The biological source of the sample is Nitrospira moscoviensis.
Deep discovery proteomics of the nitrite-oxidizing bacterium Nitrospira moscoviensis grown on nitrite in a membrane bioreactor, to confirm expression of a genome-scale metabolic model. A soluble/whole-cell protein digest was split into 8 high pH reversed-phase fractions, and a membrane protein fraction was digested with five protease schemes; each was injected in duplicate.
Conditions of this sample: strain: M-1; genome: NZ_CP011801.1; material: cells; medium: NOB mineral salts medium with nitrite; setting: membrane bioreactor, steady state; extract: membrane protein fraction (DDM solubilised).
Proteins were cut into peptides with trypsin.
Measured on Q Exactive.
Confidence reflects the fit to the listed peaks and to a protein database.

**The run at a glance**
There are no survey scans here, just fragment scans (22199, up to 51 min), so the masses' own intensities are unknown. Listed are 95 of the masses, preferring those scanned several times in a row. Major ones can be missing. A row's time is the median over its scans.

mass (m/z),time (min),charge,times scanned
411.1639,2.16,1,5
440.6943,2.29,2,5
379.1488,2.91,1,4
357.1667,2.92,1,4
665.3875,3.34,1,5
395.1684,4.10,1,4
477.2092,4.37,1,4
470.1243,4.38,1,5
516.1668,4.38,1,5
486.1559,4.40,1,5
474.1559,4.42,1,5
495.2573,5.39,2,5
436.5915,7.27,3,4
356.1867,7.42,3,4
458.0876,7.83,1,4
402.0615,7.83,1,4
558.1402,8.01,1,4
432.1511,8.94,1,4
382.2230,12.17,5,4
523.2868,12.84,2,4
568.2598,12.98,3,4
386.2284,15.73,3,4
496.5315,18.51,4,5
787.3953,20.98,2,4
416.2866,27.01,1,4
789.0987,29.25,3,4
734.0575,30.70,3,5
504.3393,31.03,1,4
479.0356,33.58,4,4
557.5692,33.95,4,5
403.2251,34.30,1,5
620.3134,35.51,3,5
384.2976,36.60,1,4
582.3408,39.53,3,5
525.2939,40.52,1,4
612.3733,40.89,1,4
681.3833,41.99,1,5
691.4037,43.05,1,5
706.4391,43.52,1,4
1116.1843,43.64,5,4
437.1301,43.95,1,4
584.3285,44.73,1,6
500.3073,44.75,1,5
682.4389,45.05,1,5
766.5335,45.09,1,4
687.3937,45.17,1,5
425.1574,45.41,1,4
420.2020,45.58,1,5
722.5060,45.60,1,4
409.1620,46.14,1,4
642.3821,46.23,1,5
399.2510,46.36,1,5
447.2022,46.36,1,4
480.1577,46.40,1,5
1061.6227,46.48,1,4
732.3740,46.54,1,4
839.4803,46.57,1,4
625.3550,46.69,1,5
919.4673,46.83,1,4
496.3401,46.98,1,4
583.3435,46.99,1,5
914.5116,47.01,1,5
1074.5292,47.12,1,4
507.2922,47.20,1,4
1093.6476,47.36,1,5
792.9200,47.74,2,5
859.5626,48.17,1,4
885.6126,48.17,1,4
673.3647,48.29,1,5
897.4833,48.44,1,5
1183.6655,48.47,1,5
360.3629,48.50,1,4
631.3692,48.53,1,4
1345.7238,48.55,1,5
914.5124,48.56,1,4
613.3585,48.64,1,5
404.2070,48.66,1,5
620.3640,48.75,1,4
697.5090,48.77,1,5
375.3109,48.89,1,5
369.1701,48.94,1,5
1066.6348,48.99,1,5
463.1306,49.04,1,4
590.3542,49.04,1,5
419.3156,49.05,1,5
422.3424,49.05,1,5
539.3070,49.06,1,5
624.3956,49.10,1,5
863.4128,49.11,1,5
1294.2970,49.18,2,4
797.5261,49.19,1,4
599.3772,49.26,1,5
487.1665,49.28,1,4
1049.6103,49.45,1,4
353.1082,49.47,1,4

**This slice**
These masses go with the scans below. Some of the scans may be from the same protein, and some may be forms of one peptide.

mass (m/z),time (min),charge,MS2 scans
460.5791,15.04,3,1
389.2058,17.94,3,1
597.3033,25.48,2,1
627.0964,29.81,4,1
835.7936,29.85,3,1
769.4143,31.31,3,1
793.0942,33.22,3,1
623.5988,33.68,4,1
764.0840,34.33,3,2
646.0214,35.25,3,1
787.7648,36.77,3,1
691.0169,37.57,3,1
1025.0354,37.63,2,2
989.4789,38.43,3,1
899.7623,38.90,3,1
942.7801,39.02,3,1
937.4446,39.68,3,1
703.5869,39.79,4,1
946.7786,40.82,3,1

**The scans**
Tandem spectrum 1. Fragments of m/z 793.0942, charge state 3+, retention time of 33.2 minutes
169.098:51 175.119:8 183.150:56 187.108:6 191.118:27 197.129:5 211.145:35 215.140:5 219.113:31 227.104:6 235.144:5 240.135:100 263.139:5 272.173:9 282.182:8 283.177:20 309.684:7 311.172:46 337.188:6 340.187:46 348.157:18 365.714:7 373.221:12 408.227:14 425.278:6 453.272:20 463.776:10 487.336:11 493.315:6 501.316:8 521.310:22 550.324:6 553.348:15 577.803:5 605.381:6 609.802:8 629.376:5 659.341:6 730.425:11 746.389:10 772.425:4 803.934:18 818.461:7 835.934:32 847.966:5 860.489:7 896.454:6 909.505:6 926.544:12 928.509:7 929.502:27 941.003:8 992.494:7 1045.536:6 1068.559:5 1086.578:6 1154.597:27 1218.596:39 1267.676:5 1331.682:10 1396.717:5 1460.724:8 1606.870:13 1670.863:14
Call: SVPAAAPIPIELPEGM[Oxidation]WDRIAK 90%
Annotation:
mz,ion
169.10,b2-H2O
187.11,b2
240.14,int. PAA
282.18,int. API
311.17,int. PAAA
337.19,b4-H2O
340.19,int. PIE
408.23,b5-H2O
453.27,int. IPIE
487.34,y4
521.31,int. PAAAPI
550.32,int. PIPIE
577.80,y10-CH4SO++
609.80,y10++
803.93,y14-CH4SO++
835.93,y14++
928.51,y8-CH4SO
941.00,y16++
992.49,y8
1154.60,y10-CH4SO
1218.60,y10
1267.68,y11-CH4SO
1331.68,y11
1396.72,y12-CH4SO
1460.72,y12
1606.87,y14-CH4SO
1670.86,y14

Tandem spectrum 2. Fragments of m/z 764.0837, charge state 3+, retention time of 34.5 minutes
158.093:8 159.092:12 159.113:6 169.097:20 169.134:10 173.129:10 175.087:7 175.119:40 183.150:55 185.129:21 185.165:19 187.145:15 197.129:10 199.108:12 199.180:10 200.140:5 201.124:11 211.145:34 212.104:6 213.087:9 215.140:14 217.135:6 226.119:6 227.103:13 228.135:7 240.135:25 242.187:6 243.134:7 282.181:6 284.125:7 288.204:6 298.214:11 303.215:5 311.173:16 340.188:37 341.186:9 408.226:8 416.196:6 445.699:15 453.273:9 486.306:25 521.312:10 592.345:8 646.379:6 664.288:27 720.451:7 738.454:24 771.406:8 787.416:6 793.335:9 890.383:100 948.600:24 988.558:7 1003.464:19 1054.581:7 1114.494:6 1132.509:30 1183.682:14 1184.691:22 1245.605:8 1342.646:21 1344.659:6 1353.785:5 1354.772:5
Call: LKSVPAAAPIPIELPEGMWDR 99%
Annotation:
mz,ion
158.09,y1-NH3
159.09,imm(W)
175.12,y1
240.14,int. PAA
242.19,b2
282.18,int. API
284.13,int. PEG
311.17,int. PAAA
340.19,int. PIE
408.23,int. PAAAP
445.70,y7++
453.27,int. IPIE
521.31,int. PAAAPI
664.29,y5
720.45,b8-H2O
738.45,b8
793.34,y6
890.38,y7
948.60,b10
1003.46,y8
1114.49,y9-H2O
1132.51,y9
1245.61,y10
1342.65,y11

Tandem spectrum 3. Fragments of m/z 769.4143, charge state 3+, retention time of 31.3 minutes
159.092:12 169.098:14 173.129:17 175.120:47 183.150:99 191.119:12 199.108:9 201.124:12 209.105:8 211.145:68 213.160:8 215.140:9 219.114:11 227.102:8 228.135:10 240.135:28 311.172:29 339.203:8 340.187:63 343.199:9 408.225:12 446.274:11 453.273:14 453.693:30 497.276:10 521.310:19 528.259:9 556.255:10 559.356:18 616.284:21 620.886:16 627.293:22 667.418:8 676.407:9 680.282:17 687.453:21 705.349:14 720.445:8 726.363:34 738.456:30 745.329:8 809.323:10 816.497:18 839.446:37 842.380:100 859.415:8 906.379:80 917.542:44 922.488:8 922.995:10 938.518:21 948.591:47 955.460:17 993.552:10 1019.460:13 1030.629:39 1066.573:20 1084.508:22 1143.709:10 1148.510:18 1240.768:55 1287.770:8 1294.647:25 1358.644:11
Relative to scan 2, this peptide measures about 15.99 Da heavier. The peaks in common include that scan's b8, b10 and y1. Moved by the same mass, divided by the ion's charge: scan 2's y5 to 680.28, y6 to 809.32, y7 to 906.38, y7++ to 453.69, y8 to 1019.46.
Call: LKSVPAAAPIPIELPEGM[Oxidation]WDR 90%
Annotation:
mz,ion
159.09,imm(W)
175.12,y1
240.14,int. PAA
311.17,int. PAAA
339.20,int. VPAA
340.19,int. PIE
408.23,int. PAAAP
453.27,int. IPIE
453.69,y7++
521.31,int. PAAAPI
616.28,y5-CH4SO
667.42,b7
680.28,y5
720.45,b8-H2O
738.46,b8
745.33,y6-CH4SO
809.32,y6
842.38,y7-CH4SO
906.38,y7
948.59,b10
955.46,y8-CH4SO
1019.46,y8
1066.57,b20++
1084.51,y9-CH4SO
1148.51,y9
1287.77,b13
1294.65,y11-CH4SO
1358.64,y11

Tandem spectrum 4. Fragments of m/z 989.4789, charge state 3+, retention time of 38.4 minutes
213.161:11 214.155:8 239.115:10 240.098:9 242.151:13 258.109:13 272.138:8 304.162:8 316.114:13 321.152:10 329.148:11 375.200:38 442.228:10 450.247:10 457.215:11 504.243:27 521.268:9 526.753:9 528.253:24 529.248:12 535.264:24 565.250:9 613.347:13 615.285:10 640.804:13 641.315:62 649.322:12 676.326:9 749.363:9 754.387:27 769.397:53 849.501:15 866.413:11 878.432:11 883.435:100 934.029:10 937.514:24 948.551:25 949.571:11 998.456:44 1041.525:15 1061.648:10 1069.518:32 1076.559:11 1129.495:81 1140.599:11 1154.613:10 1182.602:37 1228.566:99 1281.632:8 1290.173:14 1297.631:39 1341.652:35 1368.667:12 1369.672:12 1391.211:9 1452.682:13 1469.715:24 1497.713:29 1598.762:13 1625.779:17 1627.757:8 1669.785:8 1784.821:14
Call: RDGQALQNWLDAEQIVMDEIHEARE 99%
Annotation:
mz,ion
213.16,int. IV
214.16,int. LQ-CO
240.10,int. EQ-H2O
242.15,int. LQ
258.11,int. EQ
272.14,b2
304.16,y2
316.11,int. DAE
321.15,y5++
329.15,int. AEQ
375.20,y3
442.23,b8++
457.22,b4
504.24,y4
526.75,b9-NH3++
528.25,b5
535.26,b9++
565.25,y9++
640.80,b11-NH3++
649.32,b11++
676.33,b12-NH3++
749.36,b13++
754.39,y6
769.40,b7
866.41,b8-NH3
883.44,b8
998.46,y8
1041.53,a9
1069.52,b9
1129.50,y9
1154.61,a10
1182.60,b10
1228.57,y10
1297.63,b11
1341.65,y11
1368.67,b12
1369.67,b12 isotope
1452.68,y12-NH3
1469.72,y12
1497.71,b13
1598.76,y13
1625.78,b14
1669.79,y14
1784.82,y15

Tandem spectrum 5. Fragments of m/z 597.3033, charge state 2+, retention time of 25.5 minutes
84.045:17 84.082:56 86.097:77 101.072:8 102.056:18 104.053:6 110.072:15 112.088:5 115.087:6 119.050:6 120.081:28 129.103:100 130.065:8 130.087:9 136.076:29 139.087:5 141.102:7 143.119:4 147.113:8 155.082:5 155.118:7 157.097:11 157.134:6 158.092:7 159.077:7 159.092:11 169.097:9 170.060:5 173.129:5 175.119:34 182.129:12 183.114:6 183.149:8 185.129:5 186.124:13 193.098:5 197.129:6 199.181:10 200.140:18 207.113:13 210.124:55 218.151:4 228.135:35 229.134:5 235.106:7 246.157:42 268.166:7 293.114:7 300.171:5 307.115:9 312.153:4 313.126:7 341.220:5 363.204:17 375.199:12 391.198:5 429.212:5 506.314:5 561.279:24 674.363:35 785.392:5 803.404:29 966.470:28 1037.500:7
Call: [Formyl]-KAYELWEAR 85%
Annotation:
mz,ion
84.05,imm(E-H2O)
84.08,imm(K-NH3)
86.10,imm(L/I)
102.06,imm(E)
112.09,imm(R-NH3)
129.10,a1
136.08,imm(Y)
157.10,b1
158.09,y1-NH3
159.09,imm(W)
175.12,y1
200.14,a2
207.11,int. AY-CO
210.12,b2-H2O
228.14,b2
235.11,int. AY
246.16,y2
293.11,int. YE
300.17,int. LW
363.20,a3
375.20,y3
391.20,b3
429.21,int. ELW
561.28,y4
674.36,y5
785.39,y6-H2O
803.40,y6
966.47,y7
1037.50,y8

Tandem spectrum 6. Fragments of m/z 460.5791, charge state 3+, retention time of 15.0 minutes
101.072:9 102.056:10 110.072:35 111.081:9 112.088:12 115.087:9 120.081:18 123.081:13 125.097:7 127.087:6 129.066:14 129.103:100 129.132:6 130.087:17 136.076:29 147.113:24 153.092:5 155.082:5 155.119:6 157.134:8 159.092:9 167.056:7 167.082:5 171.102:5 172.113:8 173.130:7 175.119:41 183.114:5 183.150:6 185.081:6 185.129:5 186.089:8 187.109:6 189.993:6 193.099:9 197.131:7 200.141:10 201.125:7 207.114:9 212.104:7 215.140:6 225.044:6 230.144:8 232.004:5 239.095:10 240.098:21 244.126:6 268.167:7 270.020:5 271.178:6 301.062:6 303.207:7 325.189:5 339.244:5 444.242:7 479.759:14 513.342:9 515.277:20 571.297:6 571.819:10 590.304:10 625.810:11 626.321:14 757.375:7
Call: KAYELWEARGR as its M+1 isotope 98%
Annotation:
mz,ion
102.06,imm(E)
112.09,imm(R-NH3)
136.08,imm(Y)
159.09,imm(W)
175.12,y1
183.11,b2-NH3
200.14,b2
230.14,y4++
444.24,y7++
571.30,y5-NH3
590.30,y9++
625.81,y10++
757.38,y6-NH3

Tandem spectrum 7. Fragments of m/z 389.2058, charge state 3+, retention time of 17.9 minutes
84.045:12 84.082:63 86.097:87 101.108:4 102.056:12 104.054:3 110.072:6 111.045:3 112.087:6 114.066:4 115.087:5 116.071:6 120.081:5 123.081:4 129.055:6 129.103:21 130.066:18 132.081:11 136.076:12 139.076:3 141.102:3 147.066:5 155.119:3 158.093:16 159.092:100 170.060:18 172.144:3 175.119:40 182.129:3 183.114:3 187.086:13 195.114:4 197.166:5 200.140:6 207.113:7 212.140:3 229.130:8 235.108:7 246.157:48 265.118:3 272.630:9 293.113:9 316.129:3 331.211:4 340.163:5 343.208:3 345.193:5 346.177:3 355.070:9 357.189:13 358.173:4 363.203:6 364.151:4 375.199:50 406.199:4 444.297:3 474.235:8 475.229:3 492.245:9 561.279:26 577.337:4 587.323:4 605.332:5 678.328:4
Compared with scan 5, this peptide measures about 28.00 Da lighter. Shared peaks include that scan's y1, y2, y3 and y4. Moved by the same mass: that scan's b2 to 200.14, b3 to 363.20.
Call: KAYELWEAR 99%
Annotation:
mz,ion
84.05,imm(E-H2O)
84.08,imm(K-NH3)
86.10,imm(L/I)
101.11,a1
102.06,imm(E)
112.09,imm(R-NH3)
136.08,imm(Y)
158.09,y1-NH3
159.09,imm(W)
172.14,a2
175.12,y1
182.13,b2-H2O
183.11,b2-NH3
200.14,b2
207.11,int. AY-CO
229.13,y2-NH3
235.11,int. AY
246.16,y2
265.12,int. YE-CO
272.63,y4-NH3++
293.11,int. YE
316.13,int. WE
345.19,b3-H2O
346.18,b3-NH3
357.19,y3-H2O
358.17,y3-NH3
363.20,b3
364.15,int. AYE
375.20,y3
406.20,int. YEL
474.24,b4-H2O
475.23,y7-NH3++
492.25,b4
561.28,y4
577.34,a5
587.32,b5-H2O
605.33,b5

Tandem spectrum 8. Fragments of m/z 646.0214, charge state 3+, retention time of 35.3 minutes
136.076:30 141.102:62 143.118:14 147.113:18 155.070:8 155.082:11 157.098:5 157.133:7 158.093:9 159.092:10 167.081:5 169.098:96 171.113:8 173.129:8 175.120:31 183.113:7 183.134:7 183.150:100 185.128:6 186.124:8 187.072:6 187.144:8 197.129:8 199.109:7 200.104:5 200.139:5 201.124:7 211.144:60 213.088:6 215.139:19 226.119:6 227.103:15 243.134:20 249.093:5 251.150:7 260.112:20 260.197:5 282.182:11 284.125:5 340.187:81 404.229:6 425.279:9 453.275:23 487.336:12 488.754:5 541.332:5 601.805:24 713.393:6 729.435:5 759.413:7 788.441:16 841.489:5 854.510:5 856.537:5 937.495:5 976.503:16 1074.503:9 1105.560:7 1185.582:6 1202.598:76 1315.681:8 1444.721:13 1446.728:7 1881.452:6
Call: APIPIELPEGMWDRIAK 99%
Annotation:
mz,ion
141.10,a2
147.11,y1
159.09,imm(W)
169.10,b2
200.14,y2-H2O
201.12,y2-NH3
282.18,b3
284.13,int. PEG
340.19,int. PIE
453.28,int. IPIE
487.34,y4
488.75,y8++
601.81,y10++
788.44,y6
976.50,y8
1105.56,y9
1185.58,y10-NH3
1202.60,y10
1315.68,y11
1444.72,y12

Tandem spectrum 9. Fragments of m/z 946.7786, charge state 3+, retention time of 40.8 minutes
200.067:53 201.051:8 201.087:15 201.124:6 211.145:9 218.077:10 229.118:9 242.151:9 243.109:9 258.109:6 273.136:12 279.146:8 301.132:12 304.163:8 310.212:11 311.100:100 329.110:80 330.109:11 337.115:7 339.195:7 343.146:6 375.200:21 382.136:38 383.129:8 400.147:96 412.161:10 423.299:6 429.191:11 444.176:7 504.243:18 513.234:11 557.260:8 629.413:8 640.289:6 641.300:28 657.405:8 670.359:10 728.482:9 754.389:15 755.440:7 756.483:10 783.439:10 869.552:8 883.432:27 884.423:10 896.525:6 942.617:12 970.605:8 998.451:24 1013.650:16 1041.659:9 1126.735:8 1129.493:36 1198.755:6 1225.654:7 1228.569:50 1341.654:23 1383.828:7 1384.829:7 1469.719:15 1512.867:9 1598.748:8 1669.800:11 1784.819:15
Compared with scan 4, the neutral mass is about 128.10 Da lighter. The peaks in common include scan 4's y8, y9, y10, y11, y12, y13, y14 and y15. Moved by the same mass: that scan's b4 to 329.11 (b3 here), b5 to 400.15 (b4 here), b7 to 641.30 (b6 here).
Call: [Formyl]-DGQALQNWLDAEQIVMDEIHEARE 85%
Annotation:
mz,ion
201.05,b2
201.09,int. AE
201.12,int. LD-CO
229.12,int. LD
242.15,int. LQ
243.11,int. QN
258.11,int. EQ
273.14,int. NW-CO
301.13,int. NW
304.16,y2
311.10,b3-H2O
329.11,b3
375.20,y3
382.14,b4-H2O
400.15,b4
429.19,int. QNW
444.18,int. DAEQ
504.24,y4
513.23,b5
641.30,b6
754.39,y6
883.43,y7
998.45,y8
1129.49,y9
1228.57,y10
1341.65,y11
1469.72,y12
1598.75,y13
1669.80,y14
1784.82,y15

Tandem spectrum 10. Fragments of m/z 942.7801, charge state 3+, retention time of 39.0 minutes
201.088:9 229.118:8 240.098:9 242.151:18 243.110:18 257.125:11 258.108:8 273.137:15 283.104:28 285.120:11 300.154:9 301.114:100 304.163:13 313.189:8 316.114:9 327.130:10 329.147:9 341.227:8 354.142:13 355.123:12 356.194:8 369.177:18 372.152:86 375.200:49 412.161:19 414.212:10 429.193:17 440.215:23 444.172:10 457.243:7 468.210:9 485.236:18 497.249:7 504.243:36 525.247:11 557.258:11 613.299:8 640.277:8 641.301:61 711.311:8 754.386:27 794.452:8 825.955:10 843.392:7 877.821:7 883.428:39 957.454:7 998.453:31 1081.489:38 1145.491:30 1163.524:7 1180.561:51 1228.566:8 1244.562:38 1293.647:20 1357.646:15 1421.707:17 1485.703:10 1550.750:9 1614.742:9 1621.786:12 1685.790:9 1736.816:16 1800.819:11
Relative to scan 9, the neutral mass is about 12.00 Da lighter. Recurring here: that scan's y2, y3, y4, y6, y7 and y8.
Call: DGQALQNWLDAEQIVM[Oxidation]DEIHEARE 90%
Annotation:
mz,ion
201.09,int. AE
229.12,int. LD
240.10,int. EQ-H2O
242.15,int. LQ
243.11,int. QN
257.13,int. GQA
258.11,int. EQ
283.10,b3-H2O
300.15,int. LDA
301.11,b3
304.16,y2
313.19,int. QAL
316.11,int. DAE
329.15,int. AEQ
354.14,b4-H2O
355.12,b4-NH3
356.19,int. LQN
372.15,b4
375.20,y3
414.21,int. NWL
444.17,int. DAEQ
457.24,a5
468.21,b5-NH3
485.24,b5
504.24,y4
613.30,b6
641.30,y5
754.39,y6
843.39,y14++
883.43,y7
957.45,y16++
998.45,y8
1081.49,y9-CH4SO
1145.49,y9
1180.56,y10-CH4SO
1244.56,y10
1293.65,y11-CH4SO
1357.65,y11
1421.71,y12-CH4SO
1485.70,y12
1550.75,y13-CH4SO
1614.74,y13
1621.79,y14-CH4SO
1685.79,y14
1736.82,y15-CH4SO
1800.82,y15

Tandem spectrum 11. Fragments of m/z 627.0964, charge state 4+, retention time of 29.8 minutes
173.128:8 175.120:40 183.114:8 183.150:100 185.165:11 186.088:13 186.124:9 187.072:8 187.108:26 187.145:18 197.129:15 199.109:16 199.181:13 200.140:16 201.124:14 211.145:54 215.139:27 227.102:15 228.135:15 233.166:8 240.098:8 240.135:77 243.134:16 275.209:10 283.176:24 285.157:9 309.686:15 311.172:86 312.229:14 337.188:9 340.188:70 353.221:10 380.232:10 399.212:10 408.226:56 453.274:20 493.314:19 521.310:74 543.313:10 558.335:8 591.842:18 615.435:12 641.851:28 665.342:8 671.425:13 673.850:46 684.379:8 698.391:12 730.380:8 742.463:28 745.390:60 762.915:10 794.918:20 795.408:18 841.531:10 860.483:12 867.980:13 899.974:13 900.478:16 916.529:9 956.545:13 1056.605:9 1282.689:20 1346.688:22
Relative to scan 1, the neutral mass is about 128.10 Da heavier. Recurring here: that scan's b2. Moved by the same mass, divided by the ion's charge: that scan's y4 to 615.44 (y5 here), y10 to 1346.69 (y11 here), y10++ to 673.85 (y11++ here), y14++ to 899.97 (y15++ here).
Call: SVPAAAPIPIELPEGM[Oxidation]WDRIAKK 90%
Annotation:
mz,ion
187.11,b2
275.21,y2
337.19,b4-H2O
408.23,b5-H2O
615.44,y5
641.85,y11-CH4SO++
665.34,y11-NH3++
673.85,y11++
698.39,y12-CH4SO++
730.38,y12++
762.92,y13-CH4SO++
794.92,y13++
867.98,y15-CH4SO++
899.97,y15++
900.48,y15++ isotope
916.53,y7
1282.69,y11-CH4SO
1346.69,y11

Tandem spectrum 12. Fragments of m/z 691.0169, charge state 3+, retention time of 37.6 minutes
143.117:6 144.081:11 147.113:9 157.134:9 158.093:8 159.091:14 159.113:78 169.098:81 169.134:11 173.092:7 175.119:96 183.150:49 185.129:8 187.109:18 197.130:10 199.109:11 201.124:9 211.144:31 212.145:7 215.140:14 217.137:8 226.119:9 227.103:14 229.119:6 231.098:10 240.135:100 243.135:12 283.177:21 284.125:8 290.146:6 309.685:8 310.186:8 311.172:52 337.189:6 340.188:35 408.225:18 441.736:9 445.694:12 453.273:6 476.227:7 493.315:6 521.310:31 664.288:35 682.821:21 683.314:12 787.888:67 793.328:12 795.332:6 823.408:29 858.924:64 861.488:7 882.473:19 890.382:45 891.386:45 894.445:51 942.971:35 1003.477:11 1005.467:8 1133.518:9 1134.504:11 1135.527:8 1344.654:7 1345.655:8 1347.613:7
Relative to scan 2, the neutral mass is about 219.20 Da lighter. Shared peaks include scan 2's y1, y5, y6, y7, y7++ and y8.
Call: SVPAAAPIPIELPEGMWDR + a sodium ion in place of a proton (+21.982 Da) (site open) 90%
Annotation:
mz,ion
158.09,y1-NH3
159.09,imm(W)
159.11,a2
169.10,b2-H2O
169.13,int. VP-CO
175.12,y1
183.15,int. PI-CO
187.11,b2
197.13,int. VP
199.11,int. PE-CO
211.14,int. PI
212.15,int. PI isotope
227.10,int. PE
240.14,int. PAA
284.13,int. PEG
290.15,y2
311.17,int. PAAA
337.19,b4-H2O
340.19,int. LPE
408.23,b5-H2O
445.69,y7++
476.23,y3
521.31,int. PAAAPI
664.29,y5
682.82,y11++
787.89,y13++
793.33,y6
823.41,y14++
858.92,y15++
890.38,y7
891.39,y7 isotope
894.45,y16++
942.97,y17++
1003.48,y8
1347.61,y11-NH3

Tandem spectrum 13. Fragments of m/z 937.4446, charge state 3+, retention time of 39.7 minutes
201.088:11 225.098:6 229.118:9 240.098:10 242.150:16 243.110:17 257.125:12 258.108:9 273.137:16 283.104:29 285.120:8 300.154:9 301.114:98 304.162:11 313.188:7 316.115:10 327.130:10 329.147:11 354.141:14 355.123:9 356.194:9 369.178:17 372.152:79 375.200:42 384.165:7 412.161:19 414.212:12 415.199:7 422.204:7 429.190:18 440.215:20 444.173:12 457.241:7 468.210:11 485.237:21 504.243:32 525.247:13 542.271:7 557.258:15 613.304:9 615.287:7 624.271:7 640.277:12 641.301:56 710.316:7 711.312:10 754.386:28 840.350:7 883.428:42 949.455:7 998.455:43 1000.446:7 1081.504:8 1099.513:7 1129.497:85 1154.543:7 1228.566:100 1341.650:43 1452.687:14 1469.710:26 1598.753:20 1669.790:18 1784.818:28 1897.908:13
Relative to scan 10, this peptide measures about 16.01 Da lighter. Recurring here: that scan's b5, y2, y3, y4, y5, y6, y7 and y8. Shifted by that mass: that scan's y9 to 1129.50, y10 to 1228.57, y11 to 1341.65, y12 to 1469.71, y13 to 1598.75.
Call: DGQALQNWLDAEQIVMDEIHEARE 99%
Annotation:
mz,ion
201.09,int. AE
229.12,int. LD
240.10,int. EQ-H2O
242.15,int. LQ
243.11,int. QN
257.13,int. GQA
258.11,int. EQ
283.10,b3-H2O
300.15,int. LDA
301.11,b3
304.16,y2
313.19,int. QAL
316.12,int. DAE
329.15,int. AEQ
354.14,b4-H2O
355.12,b4-NH3
356.19,int. LQN
372.15,b4
375.20,y3
414.21,int. NWL
415.20,int. WLD
429.19,int. QNW
444.17,int. DAEQ
457.24,a5
468.21,b5-NH3
485.24,b5
504.24,y4
542.27,int. LQNW
624.27,y5-NH3
641.30,y5
710.32,b7-NH3
754.39,y6
883.43,y7
949.46,y16++
998.46,y8
1099.51,y18++
1129.50,y9
1154.54,y19-H2O++
1228.57,y10
1341.65,y11
1452.69,y12-NH3
1469.71,y12
1598.75,y13
1669.79,y14
1784.82,y15
1897.91,y16

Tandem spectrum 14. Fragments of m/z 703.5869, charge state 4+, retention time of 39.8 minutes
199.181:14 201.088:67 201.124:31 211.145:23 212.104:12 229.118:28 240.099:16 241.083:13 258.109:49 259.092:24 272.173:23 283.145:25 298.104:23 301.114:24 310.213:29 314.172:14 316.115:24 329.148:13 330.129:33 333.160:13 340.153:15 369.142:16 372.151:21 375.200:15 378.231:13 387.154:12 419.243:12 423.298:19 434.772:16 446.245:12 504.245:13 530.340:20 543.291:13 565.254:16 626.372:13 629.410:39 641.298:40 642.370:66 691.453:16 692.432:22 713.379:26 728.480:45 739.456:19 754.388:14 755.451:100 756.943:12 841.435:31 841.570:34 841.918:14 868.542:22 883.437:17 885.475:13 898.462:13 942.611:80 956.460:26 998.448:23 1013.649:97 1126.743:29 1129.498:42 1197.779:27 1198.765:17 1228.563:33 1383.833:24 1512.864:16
Call: DGQALQNWLDAEQIVMDEIHEARE as its M+1 isotope 85%
Annotation:
mz,ion
301.11,b3
372.15,b4
375.20,y3
504.25,y4
565.25,y9++
641.30,y5
754.39,y6
883.44,y7
998.45,y8
1129.50,y9
1228.56,y10

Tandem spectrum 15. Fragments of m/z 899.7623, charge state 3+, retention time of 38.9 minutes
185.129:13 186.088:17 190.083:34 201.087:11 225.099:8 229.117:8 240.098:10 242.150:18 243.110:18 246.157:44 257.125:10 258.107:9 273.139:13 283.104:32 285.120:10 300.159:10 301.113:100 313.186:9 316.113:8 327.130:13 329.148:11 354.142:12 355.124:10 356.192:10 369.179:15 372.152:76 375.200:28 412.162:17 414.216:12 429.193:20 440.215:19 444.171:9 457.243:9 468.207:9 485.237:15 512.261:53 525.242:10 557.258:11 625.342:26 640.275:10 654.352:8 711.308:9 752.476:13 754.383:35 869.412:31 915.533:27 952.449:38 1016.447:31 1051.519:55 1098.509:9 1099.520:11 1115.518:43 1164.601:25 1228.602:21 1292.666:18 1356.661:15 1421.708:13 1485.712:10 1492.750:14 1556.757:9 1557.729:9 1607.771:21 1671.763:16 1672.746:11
Compared with scan 10, the neutral mass is about 129.05 Da lighter. The peaks in common include scan 10's b3, b4 and b5. Shifted by that mass: that scan's y5 to 512.26 (y4 here), y6 to 625.34 (y5 here), y7 to 754.38 (y6 here), y8 to 869.41 (y7 here), y9 to 1016.45 (y8 here).
Call: DGQALQNWLDAEQIVM[Oxidation]DEIHEAR 99%
Annotation:
mz,ion
185.13,int. AL
186.09,int. GQ
201.09,int. AE
229.12,int. LD
240.10,int. EQ-H2O
242.15,int. LQ
243.11,int. QN
246.16,y2
257.13,int. GQA
258.11,int. EQ
283.10,b3-H2O
300.16,int. LDA
301.11,b3
313.19,int. QAL
316.11,int. DAE
329.15,int. AEQ
354.14,b4-H2O
355.12,b4-NH3
356.19,int. LQN
369.18,y6-NH3++
372.15,b4
375.20,y3
414.22,int. NWL
429.19,int. QNW
444.17,int. DAEQ
457.24,a5
468.21,b5-NH3
485.24,b5
512.26,y4
625.34,y5
754.38,y6
869.41,y7
952.45,y8-CH4SO
1016.45,y8
1051.52,y9-CH4SO
1115.52,y9
1164.60,y10-CH4SO
1228.60,y10
1292.67,y11-CH4SO
1356.66,y11
1421.71,y12-CH4SO
1485.71,y12
1492.75,y13-CH4SO
1556.76,y13
1607.77,y14-CH4SO
1671.76,y14

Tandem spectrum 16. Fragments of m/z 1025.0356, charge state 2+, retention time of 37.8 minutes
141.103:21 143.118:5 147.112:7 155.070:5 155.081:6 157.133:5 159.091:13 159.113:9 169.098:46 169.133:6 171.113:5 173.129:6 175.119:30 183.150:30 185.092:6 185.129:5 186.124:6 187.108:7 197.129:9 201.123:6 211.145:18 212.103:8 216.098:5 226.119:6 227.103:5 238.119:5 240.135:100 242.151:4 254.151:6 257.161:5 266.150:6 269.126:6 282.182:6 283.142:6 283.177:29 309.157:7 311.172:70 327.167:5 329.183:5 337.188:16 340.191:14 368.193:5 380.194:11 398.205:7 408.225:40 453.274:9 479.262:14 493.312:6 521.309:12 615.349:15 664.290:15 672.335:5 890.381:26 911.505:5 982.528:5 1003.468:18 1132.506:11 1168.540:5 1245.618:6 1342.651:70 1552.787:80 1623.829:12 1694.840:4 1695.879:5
Relative to scan 12, the neutral mass is about 21.97 Da lighter. The peaks in common include scan 12's b2, y1, y5, y7 and y8.
Call: SVPAAAPIPIELPEGMWDR 90%
Annotation:
mz,ion
159.09,imm(W)
159.11,a2
169.10,b2-H2O
169.13,int. VP-CO
175.12,y1
183.15,int. PI-CO
187.11,b2
197.13,int. VP
211.15,int. PI
227.10,int. PE
240.14,int. PAA
266.15,b3-H2O
282.18,int. API
311.17,int. PAAA
337.19,b4-H2O
408.23,b5-H2O
453.27,int. IPIE
479.26,b6-H2O
521.31,int. PAAAPI
664.29,y5
890.38,y7
1003.47,y8
1132.51,y9
1342.65,y11
1552.79,y13
1623.83,y14

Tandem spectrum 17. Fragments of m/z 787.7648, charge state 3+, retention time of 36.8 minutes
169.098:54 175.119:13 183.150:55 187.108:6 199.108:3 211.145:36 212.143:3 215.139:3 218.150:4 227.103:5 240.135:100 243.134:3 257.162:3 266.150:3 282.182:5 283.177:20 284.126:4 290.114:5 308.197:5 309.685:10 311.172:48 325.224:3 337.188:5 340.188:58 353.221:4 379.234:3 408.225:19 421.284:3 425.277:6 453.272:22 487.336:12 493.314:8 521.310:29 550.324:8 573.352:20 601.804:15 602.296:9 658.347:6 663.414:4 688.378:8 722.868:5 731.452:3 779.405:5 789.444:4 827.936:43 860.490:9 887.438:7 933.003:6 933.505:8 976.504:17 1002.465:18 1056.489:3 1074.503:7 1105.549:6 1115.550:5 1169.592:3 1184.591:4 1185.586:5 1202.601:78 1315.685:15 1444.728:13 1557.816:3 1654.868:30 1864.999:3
Compared with scan 1, this peptide measures about 15.99 Da lighter. Shared peaks include that scan's b2 and y4. Shifted by that mass, divided by the ion's charge: that scan's y8 to 976.50, y10 to 1202.60, y10++ to 601.80, y11 to 1315.69, y12 to 1444.73.
Call: SVPAAAPIPIELPEGMWDRIAK 99%
Annotation:
mz,ion
169.10,b2-H2O
187.11,b2
218.15,y2
240.14,int. PAA
266.15,b3-H2O
282.18,int. API
284.13,int. PEG
308.20,int. PIP
311.17,int. PAAA
337.19,b4-H2O
340.19,int. PIE
353.22,int. AAPI
379.23,int. APIP
408.23,b5-H2O
421.28,int. PIPI
453.27,int. IPIE
487.34,y4
521.31,int. PAAAPI
550.32,int. PIPIE
601.80,y10++
658.35,y11++
722.87,y12++
779.41,y13++
827.94,y14++
933.00,y16++
933.51,y16++ isotope
976.50,y8
1105.55,y9
1184.59,y10-H2O
1185.59,y10-H2O isotope
1202.60,y10
1315.69,y11
1444.73,y12
1557.82,y13
1654.87,y14
1865.00,y16

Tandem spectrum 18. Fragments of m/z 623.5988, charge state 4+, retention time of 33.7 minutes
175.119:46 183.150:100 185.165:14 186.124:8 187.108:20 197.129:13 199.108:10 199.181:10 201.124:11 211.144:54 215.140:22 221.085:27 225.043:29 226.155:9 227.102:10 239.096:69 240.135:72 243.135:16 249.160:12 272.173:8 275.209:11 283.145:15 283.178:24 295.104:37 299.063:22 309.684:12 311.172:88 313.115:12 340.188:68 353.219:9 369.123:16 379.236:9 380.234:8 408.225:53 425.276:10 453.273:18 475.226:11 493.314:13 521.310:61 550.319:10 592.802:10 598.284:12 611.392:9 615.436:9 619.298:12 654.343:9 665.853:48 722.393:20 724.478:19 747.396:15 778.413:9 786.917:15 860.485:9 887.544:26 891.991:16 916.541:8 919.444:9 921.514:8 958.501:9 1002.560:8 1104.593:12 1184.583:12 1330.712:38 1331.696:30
Call: SVPAAAPIPIELPEGMWDRIAKK as its M+2 isotope 90%
Annotation:
mz,ion
187.11,b2
275.21,y2
408.23,b5-H2O
615.44,y5
665.85,y11++
722.39,y12++
778.41,y13-NH3++
786.92,y13++
891.99,y15++
916.54,y7
1104.59,y9
1330.71,y11

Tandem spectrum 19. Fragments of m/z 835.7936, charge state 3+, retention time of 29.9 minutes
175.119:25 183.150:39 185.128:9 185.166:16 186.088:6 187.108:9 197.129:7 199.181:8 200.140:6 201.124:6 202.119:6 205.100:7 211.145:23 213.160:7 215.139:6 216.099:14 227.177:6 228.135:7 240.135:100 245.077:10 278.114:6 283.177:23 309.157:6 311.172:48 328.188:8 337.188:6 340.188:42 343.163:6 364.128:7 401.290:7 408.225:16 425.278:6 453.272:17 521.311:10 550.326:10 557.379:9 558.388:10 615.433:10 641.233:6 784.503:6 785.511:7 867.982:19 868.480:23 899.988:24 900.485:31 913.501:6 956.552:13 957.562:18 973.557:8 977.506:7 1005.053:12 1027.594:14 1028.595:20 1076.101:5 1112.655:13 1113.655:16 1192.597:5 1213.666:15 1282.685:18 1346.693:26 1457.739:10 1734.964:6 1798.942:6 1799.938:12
Same neutral mass as scan 11, at another charge and at about the same time. Recurring here: scan 11's b2, y5, y11 and y15++.
Call: SVPAAAPIPIELPEGM[Oxidation]WDRIAKK 90%
Annotation:
mz,ion
187.11,b2
337.19,b4-H2O
408.23,b5-H2O
615.43,y5
867.98,y15-CH4SO++
868.48,y15-CH4SO++ isotope
899.99,y15++
900.49,y15++ isotope
1005.05,y17++
1028.60,b11-H2O
1076.10,y19++
1346.69,y11
1734.96,y15-CH4SO
1798.94,y15
1799.94,y15 isotope
Apparently also in the isolation window: VLDEGQAGDNIGVLLR, 2+, precursor 834.95. Ions: y1 175.12, b2 213.16, b3 328.19, y3 401.29, y5 557.38, y7 784.50, y9 956.55, y10 1027.59

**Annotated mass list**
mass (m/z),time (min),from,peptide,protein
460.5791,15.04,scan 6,KAYELWEARGR as its M+1 isotope,DUF2934 domain-containing protein (A0A0K2GGZ9)
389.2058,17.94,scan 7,KAYELWEAR,DUF2934 domain-containing protein (A0A0K2GGZ9)
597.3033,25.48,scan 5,[Formyl]-KAYELWEAR,DUF2934 domain-containing protein (A0A0K2GGZ9)
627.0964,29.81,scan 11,SVPAAAPIPIELPEGM[Oxidation]WDRIAKK,DUF2934 domain-containing protein (A0A0K2GGZ9)
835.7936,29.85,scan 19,SVPAAAPIPIELPEGM[Oxidation]WDRIAKK,DUF2934 domain-containing protein (A0A0K2GGZ9)
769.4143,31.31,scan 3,LKSVPAAAPIPIELPEGM[Oxidation]WDR,DUF2934 domain-containing protein (A0A0K2GGZ9)
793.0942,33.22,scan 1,SVPAAAPIPIELPEGM[Oxidation]WDRIAK,DUF2934 domain-containing protein (A0A0K2GGZ9)
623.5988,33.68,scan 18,SVPAAAPIPIELPEGMWDRIAKK as its M+2 isotope,DUF2934 domain-containing protein (A0A0K2GGZ9)
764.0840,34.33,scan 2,LKSVPAAAPIPIELPEGMWDR,DUF2934 domain-containing protein (A0A0K2GGZ9)
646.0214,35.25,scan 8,APIPIELPEGMWDRIAK,DUF2934 domain-containing protein (A0A0K2GGZ9)
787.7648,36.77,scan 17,SVPAAAPIPIELPEGMWDRIAK,DUF2934 domain-containing protein (A0A0K2GGZ9)
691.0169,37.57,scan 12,SVPAAAPIPIELPEGMWDR + a sodium ion in place of a proton (+21.982 Da) (site open),DUF2934 domain-containing protein (A0A0K2GGZ9)
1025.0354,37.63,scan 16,SVPAAAPIPIELPEGMWDR,DUF2934 domain-containing protein (A0A0K2GGZ9)
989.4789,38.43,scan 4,RDGQALQNWLDAEQIVMDEIHEARE,DUF2934 domain-containing protein (A0A0K2GGZ9)
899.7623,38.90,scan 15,DGQALQNWLDAEQIVM[Oxidation]DEIHEAR,DUF2934 domain-containing protein (A0A0K2GGZ9)
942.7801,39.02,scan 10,DGQALQNWLDAEQIVM[Oxidation]DEIHEARE,DUF2934 domain-containing protein (A0A0K2GGZ9)
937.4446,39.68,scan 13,DGQALQNWLDAEQIVMDEIHEARE,DUF2934 domain-containing protein (A0A0K2GGZ9)
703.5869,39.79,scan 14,DGQALQNWLDAEQIVMDEIHEARE as its M+1 isotope,DUF2934 domain-containing protein (A0A0K2GGZ9)
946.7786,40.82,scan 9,[Formyl]-DGQALQNWLDAEQIVMDEIHEARE,DUF2934 domain-containing protein (A0A0K2GGZ9)

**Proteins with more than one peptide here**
- Scans 1, 2, 3, 4, 5, 6, 7, 8, 9, 10, 11, 12, 13, 14, 15, 16, 17, 18 and 19: 10 peptides of DUF2934 domain-containing protein (NITMOv2_3827, A0A0K2GGZ9). These scans cover residues 11-70 of its 70 residues.